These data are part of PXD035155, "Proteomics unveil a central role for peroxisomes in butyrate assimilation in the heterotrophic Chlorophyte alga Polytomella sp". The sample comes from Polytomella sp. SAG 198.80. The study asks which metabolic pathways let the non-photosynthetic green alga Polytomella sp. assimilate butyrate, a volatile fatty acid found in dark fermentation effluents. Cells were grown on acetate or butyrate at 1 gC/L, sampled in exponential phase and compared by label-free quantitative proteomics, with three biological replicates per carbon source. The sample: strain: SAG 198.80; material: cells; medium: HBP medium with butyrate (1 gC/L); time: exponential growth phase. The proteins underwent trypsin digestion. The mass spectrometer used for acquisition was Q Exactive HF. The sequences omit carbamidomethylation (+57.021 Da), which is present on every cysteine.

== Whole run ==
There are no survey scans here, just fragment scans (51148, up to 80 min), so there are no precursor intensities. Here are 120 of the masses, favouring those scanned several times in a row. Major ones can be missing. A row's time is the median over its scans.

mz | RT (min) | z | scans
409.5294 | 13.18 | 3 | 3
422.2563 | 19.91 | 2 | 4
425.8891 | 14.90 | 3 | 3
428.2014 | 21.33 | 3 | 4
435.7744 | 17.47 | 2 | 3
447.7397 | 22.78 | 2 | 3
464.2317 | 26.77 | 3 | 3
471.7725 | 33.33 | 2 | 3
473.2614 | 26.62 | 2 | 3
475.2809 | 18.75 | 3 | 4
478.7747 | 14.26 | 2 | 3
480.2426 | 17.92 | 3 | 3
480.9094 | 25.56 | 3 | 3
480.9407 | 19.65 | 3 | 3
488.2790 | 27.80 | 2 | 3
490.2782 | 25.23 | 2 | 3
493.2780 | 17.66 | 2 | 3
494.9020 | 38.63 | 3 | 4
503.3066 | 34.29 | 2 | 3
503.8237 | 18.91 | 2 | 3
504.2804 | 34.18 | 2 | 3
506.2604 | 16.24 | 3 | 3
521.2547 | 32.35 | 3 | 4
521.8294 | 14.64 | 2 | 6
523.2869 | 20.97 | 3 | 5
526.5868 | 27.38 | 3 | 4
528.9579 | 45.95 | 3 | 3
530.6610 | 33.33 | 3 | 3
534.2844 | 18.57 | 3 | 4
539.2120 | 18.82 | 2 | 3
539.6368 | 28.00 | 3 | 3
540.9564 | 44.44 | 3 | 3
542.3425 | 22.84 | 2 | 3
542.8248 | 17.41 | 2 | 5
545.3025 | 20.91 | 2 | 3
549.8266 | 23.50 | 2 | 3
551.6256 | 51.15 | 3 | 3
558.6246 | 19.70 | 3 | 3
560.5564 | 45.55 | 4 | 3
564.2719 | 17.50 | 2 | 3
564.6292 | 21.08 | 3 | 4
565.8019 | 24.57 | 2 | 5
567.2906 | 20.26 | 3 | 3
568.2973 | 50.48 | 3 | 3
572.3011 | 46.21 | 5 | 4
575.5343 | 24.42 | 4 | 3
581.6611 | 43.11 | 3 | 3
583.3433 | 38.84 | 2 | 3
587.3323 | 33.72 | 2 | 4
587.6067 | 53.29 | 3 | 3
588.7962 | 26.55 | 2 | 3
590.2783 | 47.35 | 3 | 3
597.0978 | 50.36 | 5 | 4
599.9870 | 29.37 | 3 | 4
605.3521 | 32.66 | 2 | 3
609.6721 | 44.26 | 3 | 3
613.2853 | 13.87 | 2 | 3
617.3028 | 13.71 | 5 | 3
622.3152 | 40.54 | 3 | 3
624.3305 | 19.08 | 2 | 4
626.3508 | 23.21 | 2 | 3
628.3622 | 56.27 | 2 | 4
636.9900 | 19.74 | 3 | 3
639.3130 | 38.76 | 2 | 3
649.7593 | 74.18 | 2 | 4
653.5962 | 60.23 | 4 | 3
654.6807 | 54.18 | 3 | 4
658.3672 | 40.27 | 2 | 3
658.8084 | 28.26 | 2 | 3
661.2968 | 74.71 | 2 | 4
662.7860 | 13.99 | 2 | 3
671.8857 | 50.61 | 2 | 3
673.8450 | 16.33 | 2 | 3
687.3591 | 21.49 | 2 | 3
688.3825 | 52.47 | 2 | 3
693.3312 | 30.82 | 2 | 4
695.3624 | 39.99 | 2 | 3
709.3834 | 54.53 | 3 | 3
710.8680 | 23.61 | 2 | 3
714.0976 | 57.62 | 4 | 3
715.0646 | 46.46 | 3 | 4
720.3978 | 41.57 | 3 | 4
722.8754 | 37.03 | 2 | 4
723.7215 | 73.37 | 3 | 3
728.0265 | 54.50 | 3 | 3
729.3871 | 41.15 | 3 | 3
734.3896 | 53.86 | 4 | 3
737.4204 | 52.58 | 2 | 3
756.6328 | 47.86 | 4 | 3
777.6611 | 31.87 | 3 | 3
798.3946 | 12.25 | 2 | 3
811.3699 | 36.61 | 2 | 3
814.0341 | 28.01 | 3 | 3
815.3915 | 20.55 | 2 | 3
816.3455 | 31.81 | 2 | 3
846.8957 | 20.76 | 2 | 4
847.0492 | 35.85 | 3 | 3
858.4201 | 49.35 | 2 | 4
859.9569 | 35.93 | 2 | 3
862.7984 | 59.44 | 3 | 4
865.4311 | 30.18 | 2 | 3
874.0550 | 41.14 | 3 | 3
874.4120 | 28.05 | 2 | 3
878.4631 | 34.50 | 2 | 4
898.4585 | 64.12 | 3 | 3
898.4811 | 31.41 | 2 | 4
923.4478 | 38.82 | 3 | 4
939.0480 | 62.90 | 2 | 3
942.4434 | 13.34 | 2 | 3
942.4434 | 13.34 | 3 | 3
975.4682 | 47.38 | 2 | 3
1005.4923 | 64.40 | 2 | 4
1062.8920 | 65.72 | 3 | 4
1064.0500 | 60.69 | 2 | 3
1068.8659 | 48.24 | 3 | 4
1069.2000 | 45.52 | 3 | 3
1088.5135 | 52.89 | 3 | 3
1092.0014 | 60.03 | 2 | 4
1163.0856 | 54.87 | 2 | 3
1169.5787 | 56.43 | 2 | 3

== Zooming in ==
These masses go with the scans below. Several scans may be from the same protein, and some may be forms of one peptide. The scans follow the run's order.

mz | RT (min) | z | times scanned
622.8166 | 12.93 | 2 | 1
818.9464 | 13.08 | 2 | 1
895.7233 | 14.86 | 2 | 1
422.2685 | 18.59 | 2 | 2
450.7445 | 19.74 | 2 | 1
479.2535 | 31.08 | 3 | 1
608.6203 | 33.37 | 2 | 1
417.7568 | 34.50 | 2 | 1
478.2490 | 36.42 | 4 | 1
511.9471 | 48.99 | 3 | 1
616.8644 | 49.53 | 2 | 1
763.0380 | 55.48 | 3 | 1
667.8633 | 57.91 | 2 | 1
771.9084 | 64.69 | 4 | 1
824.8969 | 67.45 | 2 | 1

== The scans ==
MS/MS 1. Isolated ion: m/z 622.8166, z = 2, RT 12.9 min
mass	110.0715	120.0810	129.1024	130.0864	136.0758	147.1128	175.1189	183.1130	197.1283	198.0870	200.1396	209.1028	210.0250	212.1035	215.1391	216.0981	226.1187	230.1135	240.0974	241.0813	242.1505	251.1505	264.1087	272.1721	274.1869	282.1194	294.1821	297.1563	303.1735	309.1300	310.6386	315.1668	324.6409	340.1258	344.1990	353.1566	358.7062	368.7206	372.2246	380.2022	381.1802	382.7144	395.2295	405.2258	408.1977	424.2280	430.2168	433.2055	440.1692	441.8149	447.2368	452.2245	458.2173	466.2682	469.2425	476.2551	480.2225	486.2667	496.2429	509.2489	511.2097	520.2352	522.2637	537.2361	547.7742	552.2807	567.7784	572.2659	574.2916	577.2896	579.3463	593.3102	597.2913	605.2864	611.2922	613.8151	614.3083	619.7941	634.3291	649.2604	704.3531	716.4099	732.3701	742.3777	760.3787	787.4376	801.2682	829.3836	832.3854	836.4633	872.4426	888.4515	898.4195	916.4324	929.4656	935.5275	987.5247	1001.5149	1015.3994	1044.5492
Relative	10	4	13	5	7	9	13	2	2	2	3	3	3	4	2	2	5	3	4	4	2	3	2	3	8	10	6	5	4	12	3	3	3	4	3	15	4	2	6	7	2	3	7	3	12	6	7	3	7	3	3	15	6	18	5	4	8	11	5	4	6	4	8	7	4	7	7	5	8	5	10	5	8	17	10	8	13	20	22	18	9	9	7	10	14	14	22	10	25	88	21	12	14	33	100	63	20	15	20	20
Assignment: QEAEAHLATFK
Confidence in the match: confident, 99%
From: Importin N-terminal domain-containing protein (PPAR00522_LOCUS17982, A0A7S0VBW1, Polytomella parva)
Assigned peaks:
147.1128 → y1+
294.1821 → y2+
395.2295 → y3+
466.2682 → y4+
579.3463 → y5+
716.4099 → y6+
358.7062 → y6++
787.4376 → y7+
987.5247 → y9+
129.1024 → y1-H2O+
130.0864 → y1-NH3+
240.0974 → b2-H2O+
241.0813 → b2-NH3+
440.1692 → b4-H2O+
511.2097 → b5-H2O+
649.2604 → b6-NH3+
324.6409 → b6-H2O++
381.1802 → b7-H2O++
832.3854 → b8-H2O+
230.1135 → a2+
613.8151 → p-H2O++
614.3083 → p-NH3++
110.0715 → immonium H
120.0810 → immonium F
Looks chimeric with: GGGHVSQVYALR (2+), giving y1+ 175.1189, b4+ 309.1300, b5+ 408.1977, y7+ 836.4633, y8+ 935.5275

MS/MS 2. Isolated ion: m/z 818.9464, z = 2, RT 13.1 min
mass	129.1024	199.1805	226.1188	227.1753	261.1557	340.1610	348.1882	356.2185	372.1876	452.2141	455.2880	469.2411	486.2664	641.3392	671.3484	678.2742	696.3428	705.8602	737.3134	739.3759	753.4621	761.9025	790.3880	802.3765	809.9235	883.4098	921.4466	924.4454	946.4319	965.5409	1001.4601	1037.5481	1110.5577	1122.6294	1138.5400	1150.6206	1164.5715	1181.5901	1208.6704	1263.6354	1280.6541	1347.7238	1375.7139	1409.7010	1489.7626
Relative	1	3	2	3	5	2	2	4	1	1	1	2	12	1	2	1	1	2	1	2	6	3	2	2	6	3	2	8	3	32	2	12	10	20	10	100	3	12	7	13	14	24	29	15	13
Assignment: LLEVAARPDANPQNK at M+1
Confidence in the match: confident, 99%
From: Importin N-terminal domain-containing protein (PPAR00522_LOCUS17982, A0A7S0VBW1, Polytomella parva)
Assigned peaks:
261.1557 → y2+
486.2664 → y4+
671.3484 → y6+
1110.5577 → y10+
1181.5901 → y11+
1280.6541 → y12+
1409.7010 → y13+
761.9025 → y14++
227.1753 → b2+
356.2185 → b3+
455.2880 → b4+
753.4621 → b7+
965.5409 → b9+
1150.6206 → b11+
1375.7139 → b13+
1489.7626 → b14+
129.1024 → y1-H2O+
372.1876 → y3-NH3+
469.2411 → y4-NH3+
1164.5715 → y11-NH3+
1263.6354 → y12-NH3+
696.3428 → y13-H2O++
199.1805 → a2+
1122.6294 → a11+
809.9235 → p-NH3++
226.1188 → int PQ
340.1610 → int NPQ

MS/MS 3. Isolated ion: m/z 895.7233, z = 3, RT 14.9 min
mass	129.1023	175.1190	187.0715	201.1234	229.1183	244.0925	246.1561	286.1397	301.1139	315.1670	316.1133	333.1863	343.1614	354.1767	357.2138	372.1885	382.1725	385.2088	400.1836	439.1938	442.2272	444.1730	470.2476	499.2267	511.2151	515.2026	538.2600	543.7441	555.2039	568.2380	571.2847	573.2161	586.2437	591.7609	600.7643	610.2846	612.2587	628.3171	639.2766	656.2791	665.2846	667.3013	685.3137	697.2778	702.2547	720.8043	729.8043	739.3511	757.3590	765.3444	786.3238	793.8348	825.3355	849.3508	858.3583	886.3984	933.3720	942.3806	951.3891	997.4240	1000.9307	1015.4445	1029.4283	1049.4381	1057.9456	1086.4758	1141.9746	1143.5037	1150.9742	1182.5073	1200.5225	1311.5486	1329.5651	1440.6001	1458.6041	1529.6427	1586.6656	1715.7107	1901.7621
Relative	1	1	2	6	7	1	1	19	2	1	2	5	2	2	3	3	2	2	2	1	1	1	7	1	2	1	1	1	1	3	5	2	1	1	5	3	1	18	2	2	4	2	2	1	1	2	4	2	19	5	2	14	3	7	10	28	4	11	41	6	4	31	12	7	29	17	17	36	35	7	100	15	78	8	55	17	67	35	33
Assignment: no confident match

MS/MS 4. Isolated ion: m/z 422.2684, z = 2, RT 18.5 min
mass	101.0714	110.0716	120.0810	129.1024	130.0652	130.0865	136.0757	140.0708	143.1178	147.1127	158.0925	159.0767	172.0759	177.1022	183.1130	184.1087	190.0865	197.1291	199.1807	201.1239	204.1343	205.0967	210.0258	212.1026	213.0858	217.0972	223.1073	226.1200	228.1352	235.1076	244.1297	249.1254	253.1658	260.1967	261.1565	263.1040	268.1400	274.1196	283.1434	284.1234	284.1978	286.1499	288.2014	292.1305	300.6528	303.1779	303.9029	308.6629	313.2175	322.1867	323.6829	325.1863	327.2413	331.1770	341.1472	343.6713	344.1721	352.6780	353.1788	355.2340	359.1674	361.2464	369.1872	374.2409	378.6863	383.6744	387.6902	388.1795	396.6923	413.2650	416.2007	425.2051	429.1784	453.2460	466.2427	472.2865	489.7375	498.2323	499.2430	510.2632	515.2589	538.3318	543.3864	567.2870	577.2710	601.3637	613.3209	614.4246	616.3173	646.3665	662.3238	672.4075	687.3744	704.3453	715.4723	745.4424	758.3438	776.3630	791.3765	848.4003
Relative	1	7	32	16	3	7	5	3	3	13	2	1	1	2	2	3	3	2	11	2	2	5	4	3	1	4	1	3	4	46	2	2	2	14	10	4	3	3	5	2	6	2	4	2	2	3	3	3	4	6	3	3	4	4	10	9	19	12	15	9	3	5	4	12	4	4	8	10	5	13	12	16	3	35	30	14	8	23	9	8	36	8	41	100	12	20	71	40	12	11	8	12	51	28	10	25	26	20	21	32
Assignment: QTAGLLIK
Confidence in the match: probable, 95%
From: Importin N-terminal domain-containing protein (PPAR00522_LOCUS17982, A0A7S0VBW1, Polytomella parva)
Assigned peaks:
147.1127 → y1+
260.1967 → y2+
543.3864 → y5+
614.4246 → y6+
715.4723 → y7+
129.1024 → y1-H2O+
130.0865 → y1-NH3+
212.1026 → b2-H2O+
213.0858 → b2-NH3+
283.1434 → b3-H2O+
284.1234 → b3-NH3+
341.1472 → b4-NH3+
453.2460 → b5-H2O+
101.0714 → a1+
413.2650 → p-H2O++

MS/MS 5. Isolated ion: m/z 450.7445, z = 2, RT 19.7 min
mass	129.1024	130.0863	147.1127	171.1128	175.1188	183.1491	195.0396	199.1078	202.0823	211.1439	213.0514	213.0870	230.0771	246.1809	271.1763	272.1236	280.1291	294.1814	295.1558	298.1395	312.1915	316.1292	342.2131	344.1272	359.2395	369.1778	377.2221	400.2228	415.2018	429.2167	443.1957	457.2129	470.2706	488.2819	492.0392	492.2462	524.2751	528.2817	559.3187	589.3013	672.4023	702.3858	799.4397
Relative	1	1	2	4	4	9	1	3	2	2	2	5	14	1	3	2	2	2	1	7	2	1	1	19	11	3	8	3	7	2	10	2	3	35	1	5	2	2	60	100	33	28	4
Assignment: TPLEDAVR
Confidence in the match: unlikely, 25%
Could also be: something else [likely, 75%]
From: Protein kinase domain-containing protein (PPAR00522_LOCUS17428, A0A7S0VEK4, Polytomella parva), if the peptide is right
Assigned peaks:
175.1188 → y1+
589.3013 → y5+
295.1558 → y5++
702.3858 → y6+
799.4397 → y7+
400.2228 → y7++
199.1078 → b2+
312.1915 → b3+
294.1814 → b3-H2O+
171.1128 → a2+

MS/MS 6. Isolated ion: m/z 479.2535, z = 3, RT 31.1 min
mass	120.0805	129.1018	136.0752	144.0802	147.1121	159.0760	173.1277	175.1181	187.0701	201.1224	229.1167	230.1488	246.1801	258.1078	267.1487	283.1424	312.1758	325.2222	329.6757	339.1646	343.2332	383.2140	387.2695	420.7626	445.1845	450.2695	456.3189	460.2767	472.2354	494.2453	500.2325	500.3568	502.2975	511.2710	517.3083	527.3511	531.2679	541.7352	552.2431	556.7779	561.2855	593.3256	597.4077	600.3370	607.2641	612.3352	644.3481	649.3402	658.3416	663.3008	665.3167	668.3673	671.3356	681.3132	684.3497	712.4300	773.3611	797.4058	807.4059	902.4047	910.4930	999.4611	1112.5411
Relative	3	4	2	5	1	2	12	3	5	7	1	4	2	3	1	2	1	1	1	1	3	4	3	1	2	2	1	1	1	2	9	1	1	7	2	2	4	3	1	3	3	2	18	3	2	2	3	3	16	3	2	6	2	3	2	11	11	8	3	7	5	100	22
Assignment: LSQEISLFNEQK
Confidence in the match: unlikely, 35%
Could also be: something else [likely, 65%]
From: Uncharacterized protein (PPAR00522_LOCUS19016, A0A6U0YEC1, Polytomella parva), if the peptide is right
Assigned peaks:
147.1121 → y1+
665.3167 → y5+
201.1224 → b2+
658.3416 → b6+
129.1018 → y1-H2O+
173.1277 → a2+
120.0805 → immonium F

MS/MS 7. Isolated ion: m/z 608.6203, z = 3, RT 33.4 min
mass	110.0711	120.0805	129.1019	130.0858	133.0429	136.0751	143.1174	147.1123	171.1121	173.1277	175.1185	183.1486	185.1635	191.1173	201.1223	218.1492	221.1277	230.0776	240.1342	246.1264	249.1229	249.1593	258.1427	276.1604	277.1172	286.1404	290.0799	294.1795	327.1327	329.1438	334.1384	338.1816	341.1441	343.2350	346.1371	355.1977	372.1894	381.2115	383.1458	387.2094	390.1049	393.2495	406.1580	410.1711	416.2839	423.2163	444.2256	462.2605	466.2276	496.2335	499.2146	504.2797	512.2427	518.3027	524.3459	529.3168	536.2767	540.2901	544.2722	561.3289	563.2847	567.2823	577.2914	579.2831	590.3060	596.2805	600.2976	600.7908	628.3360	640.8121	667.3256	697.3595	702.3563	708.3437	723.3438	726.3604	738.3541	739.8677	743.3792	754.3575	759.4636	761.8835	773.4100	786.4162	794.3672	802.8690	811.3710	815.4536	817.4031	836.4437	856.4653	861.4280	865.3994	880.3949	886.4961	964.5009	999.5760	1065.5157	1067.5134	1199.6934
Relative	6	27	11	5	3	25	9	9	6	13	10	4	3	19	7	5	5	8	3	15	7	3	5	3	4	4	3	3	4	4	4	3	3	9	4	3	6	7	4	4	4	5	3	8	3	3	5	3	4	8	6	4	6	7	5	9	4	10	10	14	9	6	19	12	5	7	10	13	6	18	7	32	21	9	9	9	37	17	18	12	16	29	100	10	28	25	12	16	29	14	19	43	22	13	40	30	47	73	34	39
Assignment: AFECIHSIASYYYAK at M+1
Confidence in the match: confident, 99%
From: Importin N-terminal domain-containing protein (PPAR00522_LOCUS17982, A0A7S0VBW1, Polytomella parva)
Assigned peaks:
147.1123 → y1+
218.1492 → y2+
381.2115 → y3+
544.2722 → y4+
794.3672 → y6+
865.3994 → y7+
1065.5157 → y9+
738.3541 → y12++
802.8690 → y13++
129.1019 → y1-H2O+
130.0858 → y1-NH3+
201.1223 → y2-NH3+
191.1173 → a2+
338.1816 → int IHS
110.0711 → immonium H
120.0805 → immonium F
133.0429 → immonium C(cam)
136.0751 → immonium Y

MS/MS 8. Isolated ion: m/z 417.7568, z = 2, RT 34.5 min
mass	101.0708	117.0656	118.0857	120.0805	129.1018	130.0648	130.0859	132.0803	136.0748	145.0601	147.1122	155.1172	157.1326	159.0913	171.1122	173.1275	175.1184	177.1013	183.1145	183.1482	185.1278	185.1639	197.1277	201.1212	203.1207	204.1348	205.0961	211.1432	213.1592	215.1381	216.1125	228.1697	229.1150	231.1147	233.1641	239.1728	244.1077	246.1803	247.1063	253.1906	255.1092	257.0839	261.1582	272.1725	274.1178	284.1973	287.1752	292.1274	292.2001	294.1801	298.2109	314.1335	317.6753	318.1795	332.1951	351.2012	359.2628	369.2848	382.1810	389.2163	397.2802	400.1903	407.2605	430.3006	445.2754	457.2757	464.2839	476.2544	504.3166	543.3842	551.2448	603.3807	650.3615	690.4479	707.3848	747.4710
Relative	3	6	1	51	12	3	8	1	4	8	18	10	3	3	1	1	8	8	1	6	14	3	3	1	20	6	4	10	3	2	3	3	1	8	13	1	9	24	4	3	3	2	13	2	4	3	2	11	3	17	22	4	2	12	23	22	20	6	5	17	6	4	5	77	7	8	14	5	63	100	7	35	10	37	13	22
Assignment: SGFLALVK
Confidence in the match: confident, 99%
From: Ribosomal protein L2 C-terminal domain-containing protein (PPAR00522_LOCUS12827, A0A7S0V433, Polytomella parva)
Assigned peaks:
147.1122 → y1+
246.1803 → y2+
359.2628 → y3+
430.3006 → y4+
543.3842 → y5+
690.4479 → y6+
747.4710 → y7+
145.0601 → b2+
292.1274 → b3+
129.1018 → y1-H2O+
130.0859 → y1-NH3+
228.1697 → y2-H2O+
274.1178 → b3-H2O+
117.0656 → a2+
157.1326 → int LA-CO
177.1013 → int GF-CO
185.1278 → int LA
185.1639 → int LV-CO
205.0961 → int GF
213.1592 → int LV
233.1641 → int FL-CO
261.1582 → int FL
284.1973 → int ALV
298.2109 → int LAL
318.1795 → int GFL
332.1951 → int FLA
389.2163 → int GFLA
397.2802 → int LALV
445.2754 → int FLAL
120.0805 → immonium F

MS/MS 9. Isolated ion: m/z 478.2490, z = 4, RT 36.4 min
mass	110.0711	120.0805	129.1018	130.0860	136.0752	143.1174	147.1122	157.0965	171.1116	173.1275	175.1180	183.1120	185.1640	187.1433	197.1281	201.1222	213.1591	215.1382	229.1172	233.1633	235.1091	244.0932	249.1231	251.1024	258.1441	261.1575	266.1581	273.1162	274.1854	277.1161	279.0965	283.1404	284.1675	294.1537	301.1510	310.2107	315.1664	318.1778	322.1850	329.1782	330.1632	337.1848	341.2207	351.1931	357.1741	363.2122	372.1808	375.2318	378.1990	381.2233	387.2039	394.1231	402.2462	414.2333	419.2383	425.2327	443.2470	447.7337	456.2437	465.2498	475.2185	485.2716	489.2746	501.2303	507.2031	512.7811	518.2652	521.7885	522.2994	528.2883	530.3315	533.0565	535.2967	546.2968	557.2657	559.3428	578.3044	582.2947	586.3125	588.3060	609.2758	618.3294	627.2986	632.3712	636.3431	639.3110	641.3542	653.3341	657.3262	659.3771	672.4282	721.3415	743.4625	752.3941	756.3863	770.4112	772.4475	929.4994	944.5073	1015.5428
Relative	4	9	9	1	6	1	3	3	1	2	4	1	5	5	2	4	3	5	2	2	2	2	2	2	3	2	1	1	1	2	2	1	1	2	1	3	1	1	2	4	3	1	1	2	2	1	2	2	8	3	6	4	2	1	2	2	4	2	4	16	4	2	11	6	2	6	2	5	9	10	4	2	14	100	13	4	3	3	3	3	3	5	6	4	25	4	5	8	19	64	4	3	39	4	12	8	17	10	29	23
Assignment: ITIDYDFLGVHTGPPHK
Confidence in the match: confident, 99%
From: Ribosomal protein L2 C-terminal domain-containing protein (PPAR00522_LOCUS12827, A0A7S0V433, Polytomella parva)
Assigned peaks:
147.1122 → y1+
284.1675 → y2+
381.2233 → y3+
535.2967 → y5+
636.3431 → y6+
387.2039 → y7++
929.4994 → y9+
465.2498 → y9++
521.7885 → y10++
215.1382 → b2+
443.2470 → b4+
721.3415 → b6+
129.1018 → y1-H2O+
130.0860 → y1-NH3+
266.1581 → y2-H2O+
363.2122 → y3-H2O+
518.2652 → y5-NH3+
618.3294 → y6-H2O+
378.1990 → y7-H2O++
456.2437 → y9-H2O++
512.7811 → y10-H2O++
197.1281 → b2-H2O+
310.2107 → b3-H2O+
425.2327 → b4-H2O+
588.3060 → b5-H2O+
187.1433 → a2+
294.1537 → int GVH
318.1778 → int FLG
330.1632 → int TID
394.1231 → int DYD
507.2031 → int IDYD
110.0711 → immonium H
120.0805 → immonium F
136.0752 → immonium Y

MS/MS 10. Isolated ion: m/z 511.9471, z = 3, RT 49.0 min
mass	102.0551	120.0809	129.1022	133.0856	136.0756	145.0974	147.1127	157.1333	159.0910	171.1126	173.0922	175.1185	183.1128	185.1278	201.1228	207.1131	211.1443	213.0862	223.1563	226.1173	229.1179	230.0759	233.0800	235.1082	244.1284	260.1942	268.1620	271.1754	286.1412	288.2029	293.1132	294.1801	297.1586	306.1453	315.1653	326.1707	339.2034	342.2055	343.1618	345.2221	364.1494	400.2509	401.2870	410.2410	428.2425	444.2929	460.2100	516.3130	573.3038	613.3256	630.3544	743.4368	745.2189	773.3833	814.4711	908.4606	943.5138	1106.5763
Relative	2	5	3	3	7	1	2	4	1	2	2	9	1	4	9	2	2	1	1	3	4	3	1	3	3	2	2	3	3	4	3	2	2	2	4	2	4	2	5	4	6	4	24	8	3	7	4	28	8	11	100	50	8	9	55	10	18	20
Assignment: LATAAYEAINDLIR
Confidence in the match: confident, 99%
From: Importin N-terminal domain-containing protein (PPAR00522_LOCUS17982, A0A7S0VBW1, Polytomella parva)
Assigned peaks:
175.1185 → y1+
288.2029 → y2+
401.2870 → y3+
516.3130 → y4+
630.3544 → y5+
743.4368 → y6+
814.4711 → y7+
943.5138 → y8+
1106.5763 → y9+
185.1278 → b2+
428.2425 → b5+
271.1754 → y2-NH3+
613.3256 → y5-NH3+
268.1620 → b3-H2O+
339.2034 → b4-H2O+
410.2410 → b5-H2O+
573.3038 → b6-H2O+
773.3833 → b8-H2O+
157.1333 → a2+
400.2509 → a5+
145.0974 → int AT-CO
173.0922 → int AT
201.1228 → int DL-CO
207.1131 → int AY-CO
226.1173 → int ATA-H2O
229.1179 → int DL
230.0759 → int ND
235.1082 → int AY
244.1284 → int ATA
293.1132 → int YE
306.1453 → int AAY
315.1653 → int ATAA
343.1618 → int IND
364.1494 → int AYE
102.0551 → immonium E
136.0756 → immonium Y

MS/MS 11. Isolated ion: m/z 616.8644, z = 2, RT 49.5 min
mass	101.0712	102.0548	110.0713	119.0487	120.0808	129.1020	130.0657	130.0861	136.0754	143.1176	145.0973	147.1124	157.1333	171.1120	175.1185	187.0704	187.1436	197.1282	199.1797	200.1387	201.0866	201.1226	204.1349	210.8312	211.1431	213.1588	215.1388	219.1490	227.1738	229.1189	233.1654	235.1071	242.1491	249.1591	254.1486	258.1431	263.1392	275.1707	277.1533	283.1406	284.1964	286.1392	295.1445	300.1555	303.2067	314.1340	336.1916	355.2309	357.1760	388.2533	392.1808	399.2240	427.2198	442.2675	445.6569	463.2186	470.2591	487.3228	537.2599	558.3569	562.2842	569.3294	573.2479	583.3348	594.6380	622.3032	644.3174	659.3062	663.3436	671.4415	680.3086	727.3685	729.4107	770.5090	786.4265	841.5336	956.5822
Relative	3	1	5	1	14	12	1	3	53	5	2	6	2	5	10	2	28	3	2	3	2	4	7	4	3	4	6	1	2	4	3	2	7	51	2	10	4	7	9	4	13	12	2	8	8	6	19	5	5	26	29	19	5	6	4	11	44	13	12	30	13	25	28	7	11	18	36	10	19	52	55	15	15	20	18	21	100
Assignment: YLDAVLAVLQK
Confidence in the match: confident, 99%
From: Importin N-terminal domain-containing protein (PPAR00522_LOCUS17982, A0A7S0VBW1, Polytomella parva)
Assigned peaks:
147.1124 → y1+
275.1707 → y2+
388.2533 → y3+
487.3228 → y4+
558.3569 → y5+
671.4415 → y6+
770.5090 → y7+
956.5822 → y9+
277.1533 → b2+
392.1808 → b3+
463.2186 → b4+
562.2842 → b5+
129.1020 → y1-H2O+
130.0861 → y1-NH3+
258.1431 → y2-NH3+
249.1591 → a2+
143.1176 → int AV-CO
171.1120 → int AV
187.0704 → int DA
201.1226 → int LD-CO
213.1588 → int VL
229.1189 → int LD
242.1491 → int LQ
284.1964 → int AVL
286.1392 → int DAV
300.1555 → int LDA
355.2309 → int AVLA
399.2240 → int LDAV
101.0712 → immonium Q
136.0754 → immonium Y

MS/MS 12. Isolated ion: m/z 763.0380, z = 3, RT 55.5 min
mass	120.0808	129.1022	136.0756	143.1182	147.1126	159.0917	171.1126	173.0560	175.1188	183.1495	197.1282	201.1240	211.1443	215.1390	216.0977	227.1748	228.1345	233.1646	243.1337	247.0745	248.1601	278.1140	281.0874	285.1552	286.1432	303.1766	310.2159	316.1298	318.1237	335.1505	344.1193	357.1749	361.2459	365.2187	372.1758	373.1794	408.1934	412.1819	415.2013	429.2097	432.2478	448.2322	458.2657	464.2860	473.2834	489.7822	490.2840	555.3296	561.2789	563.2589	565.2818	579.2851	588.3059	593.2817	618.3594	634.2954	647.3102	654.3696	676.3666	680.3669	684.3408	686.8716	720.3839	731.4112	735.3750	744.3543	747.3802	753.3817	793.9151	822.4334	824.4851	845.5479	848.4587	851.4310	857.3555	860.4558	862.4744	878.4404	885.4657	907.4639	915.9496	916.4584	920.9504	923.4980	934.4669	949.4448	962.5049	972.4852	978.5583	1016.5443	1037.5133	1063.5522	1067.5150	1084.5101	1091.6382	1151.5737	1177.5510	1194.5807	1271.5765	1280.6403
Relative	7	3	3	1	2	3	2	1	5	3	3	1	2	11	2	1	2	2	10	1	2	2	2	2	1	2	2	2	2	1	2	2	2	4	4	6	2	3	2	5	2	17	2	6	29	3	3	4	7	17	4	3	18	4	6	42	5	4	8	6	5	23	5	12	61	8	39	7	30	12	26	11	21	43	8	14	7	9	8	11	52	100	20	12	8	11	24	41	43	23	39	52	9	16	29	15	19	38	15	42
Assignment: GDGNIEDVDREAVGLLADLCR
Confidence in the match: confident, 99%
From: Importin N-terminal domain-containing protein (PPAR00522_LOCUS17982, A0A7S0VBW1, Polytomella parva)
Assigned peaks:
175.1188 → y1+
335.1505 → y2+
448.2322 → y3+
563.2589 → y4+
634.2954 → y5+
747.3802 → y6+
860.4558 → y7+
1016.5443 → y9+
686.8716 → y12++
793.9151 → y14++
851.4310 → y15++
915.9496 → y16++
972.4852 → y17++
173.0560 → b2+
344.1193 → b4+
318.1237 → y2-NH3+
735.3750 → y13-H2O++
228.1345 → int AVG
285.1552 → int GNI
357.1749 → int NIE
916.4584 → y16++ isotope

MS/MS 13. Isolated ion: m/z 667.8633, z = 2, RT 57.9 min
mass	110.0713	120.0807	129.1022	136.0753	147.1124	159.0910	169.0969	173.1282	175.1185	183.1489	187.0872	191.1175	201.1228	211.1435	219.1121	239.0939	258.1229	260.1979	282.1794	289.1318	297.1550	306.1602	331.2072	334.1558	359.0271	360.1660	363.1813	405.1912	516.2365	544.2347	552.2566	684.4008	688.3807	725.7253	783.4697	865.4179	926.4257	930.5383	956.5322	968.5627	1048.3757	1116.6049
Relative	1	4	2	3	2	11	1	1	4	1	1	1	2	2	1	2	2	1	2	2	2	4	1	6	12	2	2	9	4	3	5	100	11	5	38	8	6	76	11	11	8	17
Assignment: FAWFVPALVER
Confidence in the match: confident, 99%
From: Tetratricopeptide repeat protein 21B (PPAR00522_LOCUS21948, A0A7S0VL94, Polytomella parva)
Assigned peaks:
175.1185 → y1+
684.4008 → y6+
783.4697 → y7+
930.5383 → y8+
219.1121 → b2+
405.1912 → b3+
552.2566 → b4+
191.1175 → a2+
169.0969 → int PA
258.1229 → int AW
282.1794 → int PAL
306.1602 → int WF-CO
334.1558 → int WF
120.0807 → immonium F
159.0910 → immonium W

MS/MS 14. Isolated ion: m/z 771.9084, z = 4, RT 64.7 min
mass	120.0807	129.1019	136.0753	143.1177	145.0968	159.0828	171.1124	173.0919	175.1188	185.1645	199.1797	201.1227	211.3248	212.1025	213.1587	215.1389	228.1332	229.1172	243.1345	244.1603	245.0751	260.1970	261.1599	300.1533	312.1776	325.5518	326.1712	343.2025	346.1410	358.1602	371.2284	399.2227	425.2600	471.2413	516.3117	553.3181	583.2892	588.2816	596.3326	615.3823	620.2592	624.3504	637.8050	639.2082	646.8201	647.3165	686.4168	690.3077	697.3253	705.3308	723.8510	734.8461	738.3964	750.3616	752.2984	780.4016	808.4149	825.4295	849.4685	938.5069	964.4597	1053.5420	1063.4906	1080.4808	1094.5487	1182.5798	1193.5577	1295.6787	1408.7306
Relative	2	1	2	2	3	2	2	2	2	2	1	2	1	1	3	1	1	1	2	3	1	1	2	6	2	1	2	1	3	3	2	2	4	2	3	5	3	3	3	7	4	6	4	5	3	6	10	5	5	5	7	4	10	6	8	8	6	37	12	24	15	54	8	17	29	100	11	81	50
Assignment: ATGTGILPHCDEIVLVLLEDLSNAQLHR
Confidence in the match: probable, 90%
From: Importin N-terminal domain-containing protein (PPAR00522_LOCUS17982, A0A7S0VBW1, Polytomella parva)
Assigned peaks:
175.1188 → y1+
312.1776 → y2+
425.2600 → y3+
553.3181 → y4+
624.3504 → y5+
738.3964 → y6+
825.4295 → y7+
938.5069 → y8+
1053.5420 → y9+
1182.5798 → y10+
1295.6787 → y11+
1408.7306 → y12+
173.0919 → b2+
808.4149 → y7-NH3+
583.2892 → y10-NH3++
212.1025 → b3-H2O+
596.3326 → b7-H2O+
723.8510 → b14-H2O++
780.4016 → b15-H2O++
145.0968 → a2+
143.1177 → int GI-CO
171.1124 → int GI
185.1645 → int IV-CO
201.1227 → int LS
213.1587 → int IV
215.1389 → int EI-CO
229.1172 → int DL
243.1345 → int EI
245.0751 → int DE
358.1602 → int DEI
471.2413 → int LLED
752.2984 → int PHCDEI

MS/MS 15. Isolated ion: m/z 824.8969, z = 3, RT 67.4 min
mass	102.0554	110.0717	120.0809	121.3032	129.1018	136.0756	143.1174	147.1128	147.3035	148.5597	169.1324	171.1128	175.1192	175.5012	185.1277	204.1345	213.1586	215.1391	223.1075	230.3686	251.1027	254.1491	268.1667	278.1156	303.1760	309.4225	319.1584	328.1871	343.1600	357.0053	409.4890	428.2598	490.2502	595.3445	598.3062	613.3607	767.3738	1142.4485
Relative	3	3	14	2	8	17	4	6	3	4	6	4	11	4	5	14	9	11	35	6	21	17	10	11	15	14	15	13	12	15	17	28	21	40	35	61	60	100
Assignment: none found

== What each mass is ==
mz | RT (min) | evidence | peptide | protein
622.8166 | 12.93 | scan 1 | QEAEAHLATFK | Importin N-terminal domain-containing protein (A0A7S0VBW1)
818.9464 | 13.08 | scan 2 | LLEVAARPDANPQNK at M+1 | Importin N-terminal domain-containing protein (A0A7S0VBW1)
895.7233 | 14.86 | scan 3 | not assigned | -
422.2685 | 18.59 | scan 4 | QTAGLLIK | Importin N-terminal domain-containing protein (A0A7S0VBW1)
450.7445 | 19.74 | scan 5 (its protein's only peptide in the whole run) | TPLEDAVR (only a guess) | Protein kinase domain-containing protein (A0A7S0VEK4), if the peptide is right (rests on one peptide)
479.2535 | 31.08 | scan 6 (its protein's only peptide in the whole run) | LSQEISLFNEQK (only a guess) | Uncharacterized protein (A0A6U0YEC1), if the peptide is right (rests on one peptide)
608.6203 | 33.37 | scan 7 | AFECIHSIASYYYAK at M+1 | Importin N-terminal domain-containing protein (A0A7S0VBW1)
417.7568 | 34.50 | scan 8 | SGFLALVK | Ribosomal protein L2 C-terminal domain-containing protein (A0A7S0V433)
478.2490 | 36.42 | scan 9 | ITIDYDFLGVHTGPPHK | Ribosomal protein L2 C-terminal domain-containing protein (A0A7S0V433)
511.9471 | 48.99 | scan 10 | LATAAYEAINDLIR | Importin N-terminal domain-containing protein (A0A7S0VBW1)
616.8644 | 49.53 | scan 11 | YLDAVLAVLQK | Importin N-terminal domain-containing protein (A0A7S0VBW1)
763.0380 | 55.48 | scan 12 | GDGNIEDVDREAVGLLADLCR | Importin N-terminal domain-containing protein (A0A7S0VBW1)
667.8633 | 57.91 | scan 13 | FAWFVPALVER | Tetratricopeptide repeat protein 21B (A0A7S0VL94)
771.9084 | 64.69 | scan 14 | ATGTGILPHCDEIVLVLLEDLSNAQLHR | Importin N-terminal domain-containing protein (A0A7S0VBW1)
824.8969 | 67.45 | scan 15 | not assigned | -

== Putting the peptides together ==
- Scans 1, 2, 4, 7, 10, 11, 12 and 14: 8 peptides of Importin N-terminal domain-containing protein (PPAR00522_LOCUS17982, A0A7S0VBW1, Polytomella parva). These scans cover residues 27-37, 63-70, 246-260, 511-539, 685-712, 736-746 and 825-845 of its 899 residues.
- Scans 8 and 9: 2 peptides of Ribosomal protein L2 C-terminal domain-containing protein (PPAR00522_LOCUS12827, A0A7S0V433, Polytomella parva). These scans cover residues 86-102 and 160-167 of its 382 residues.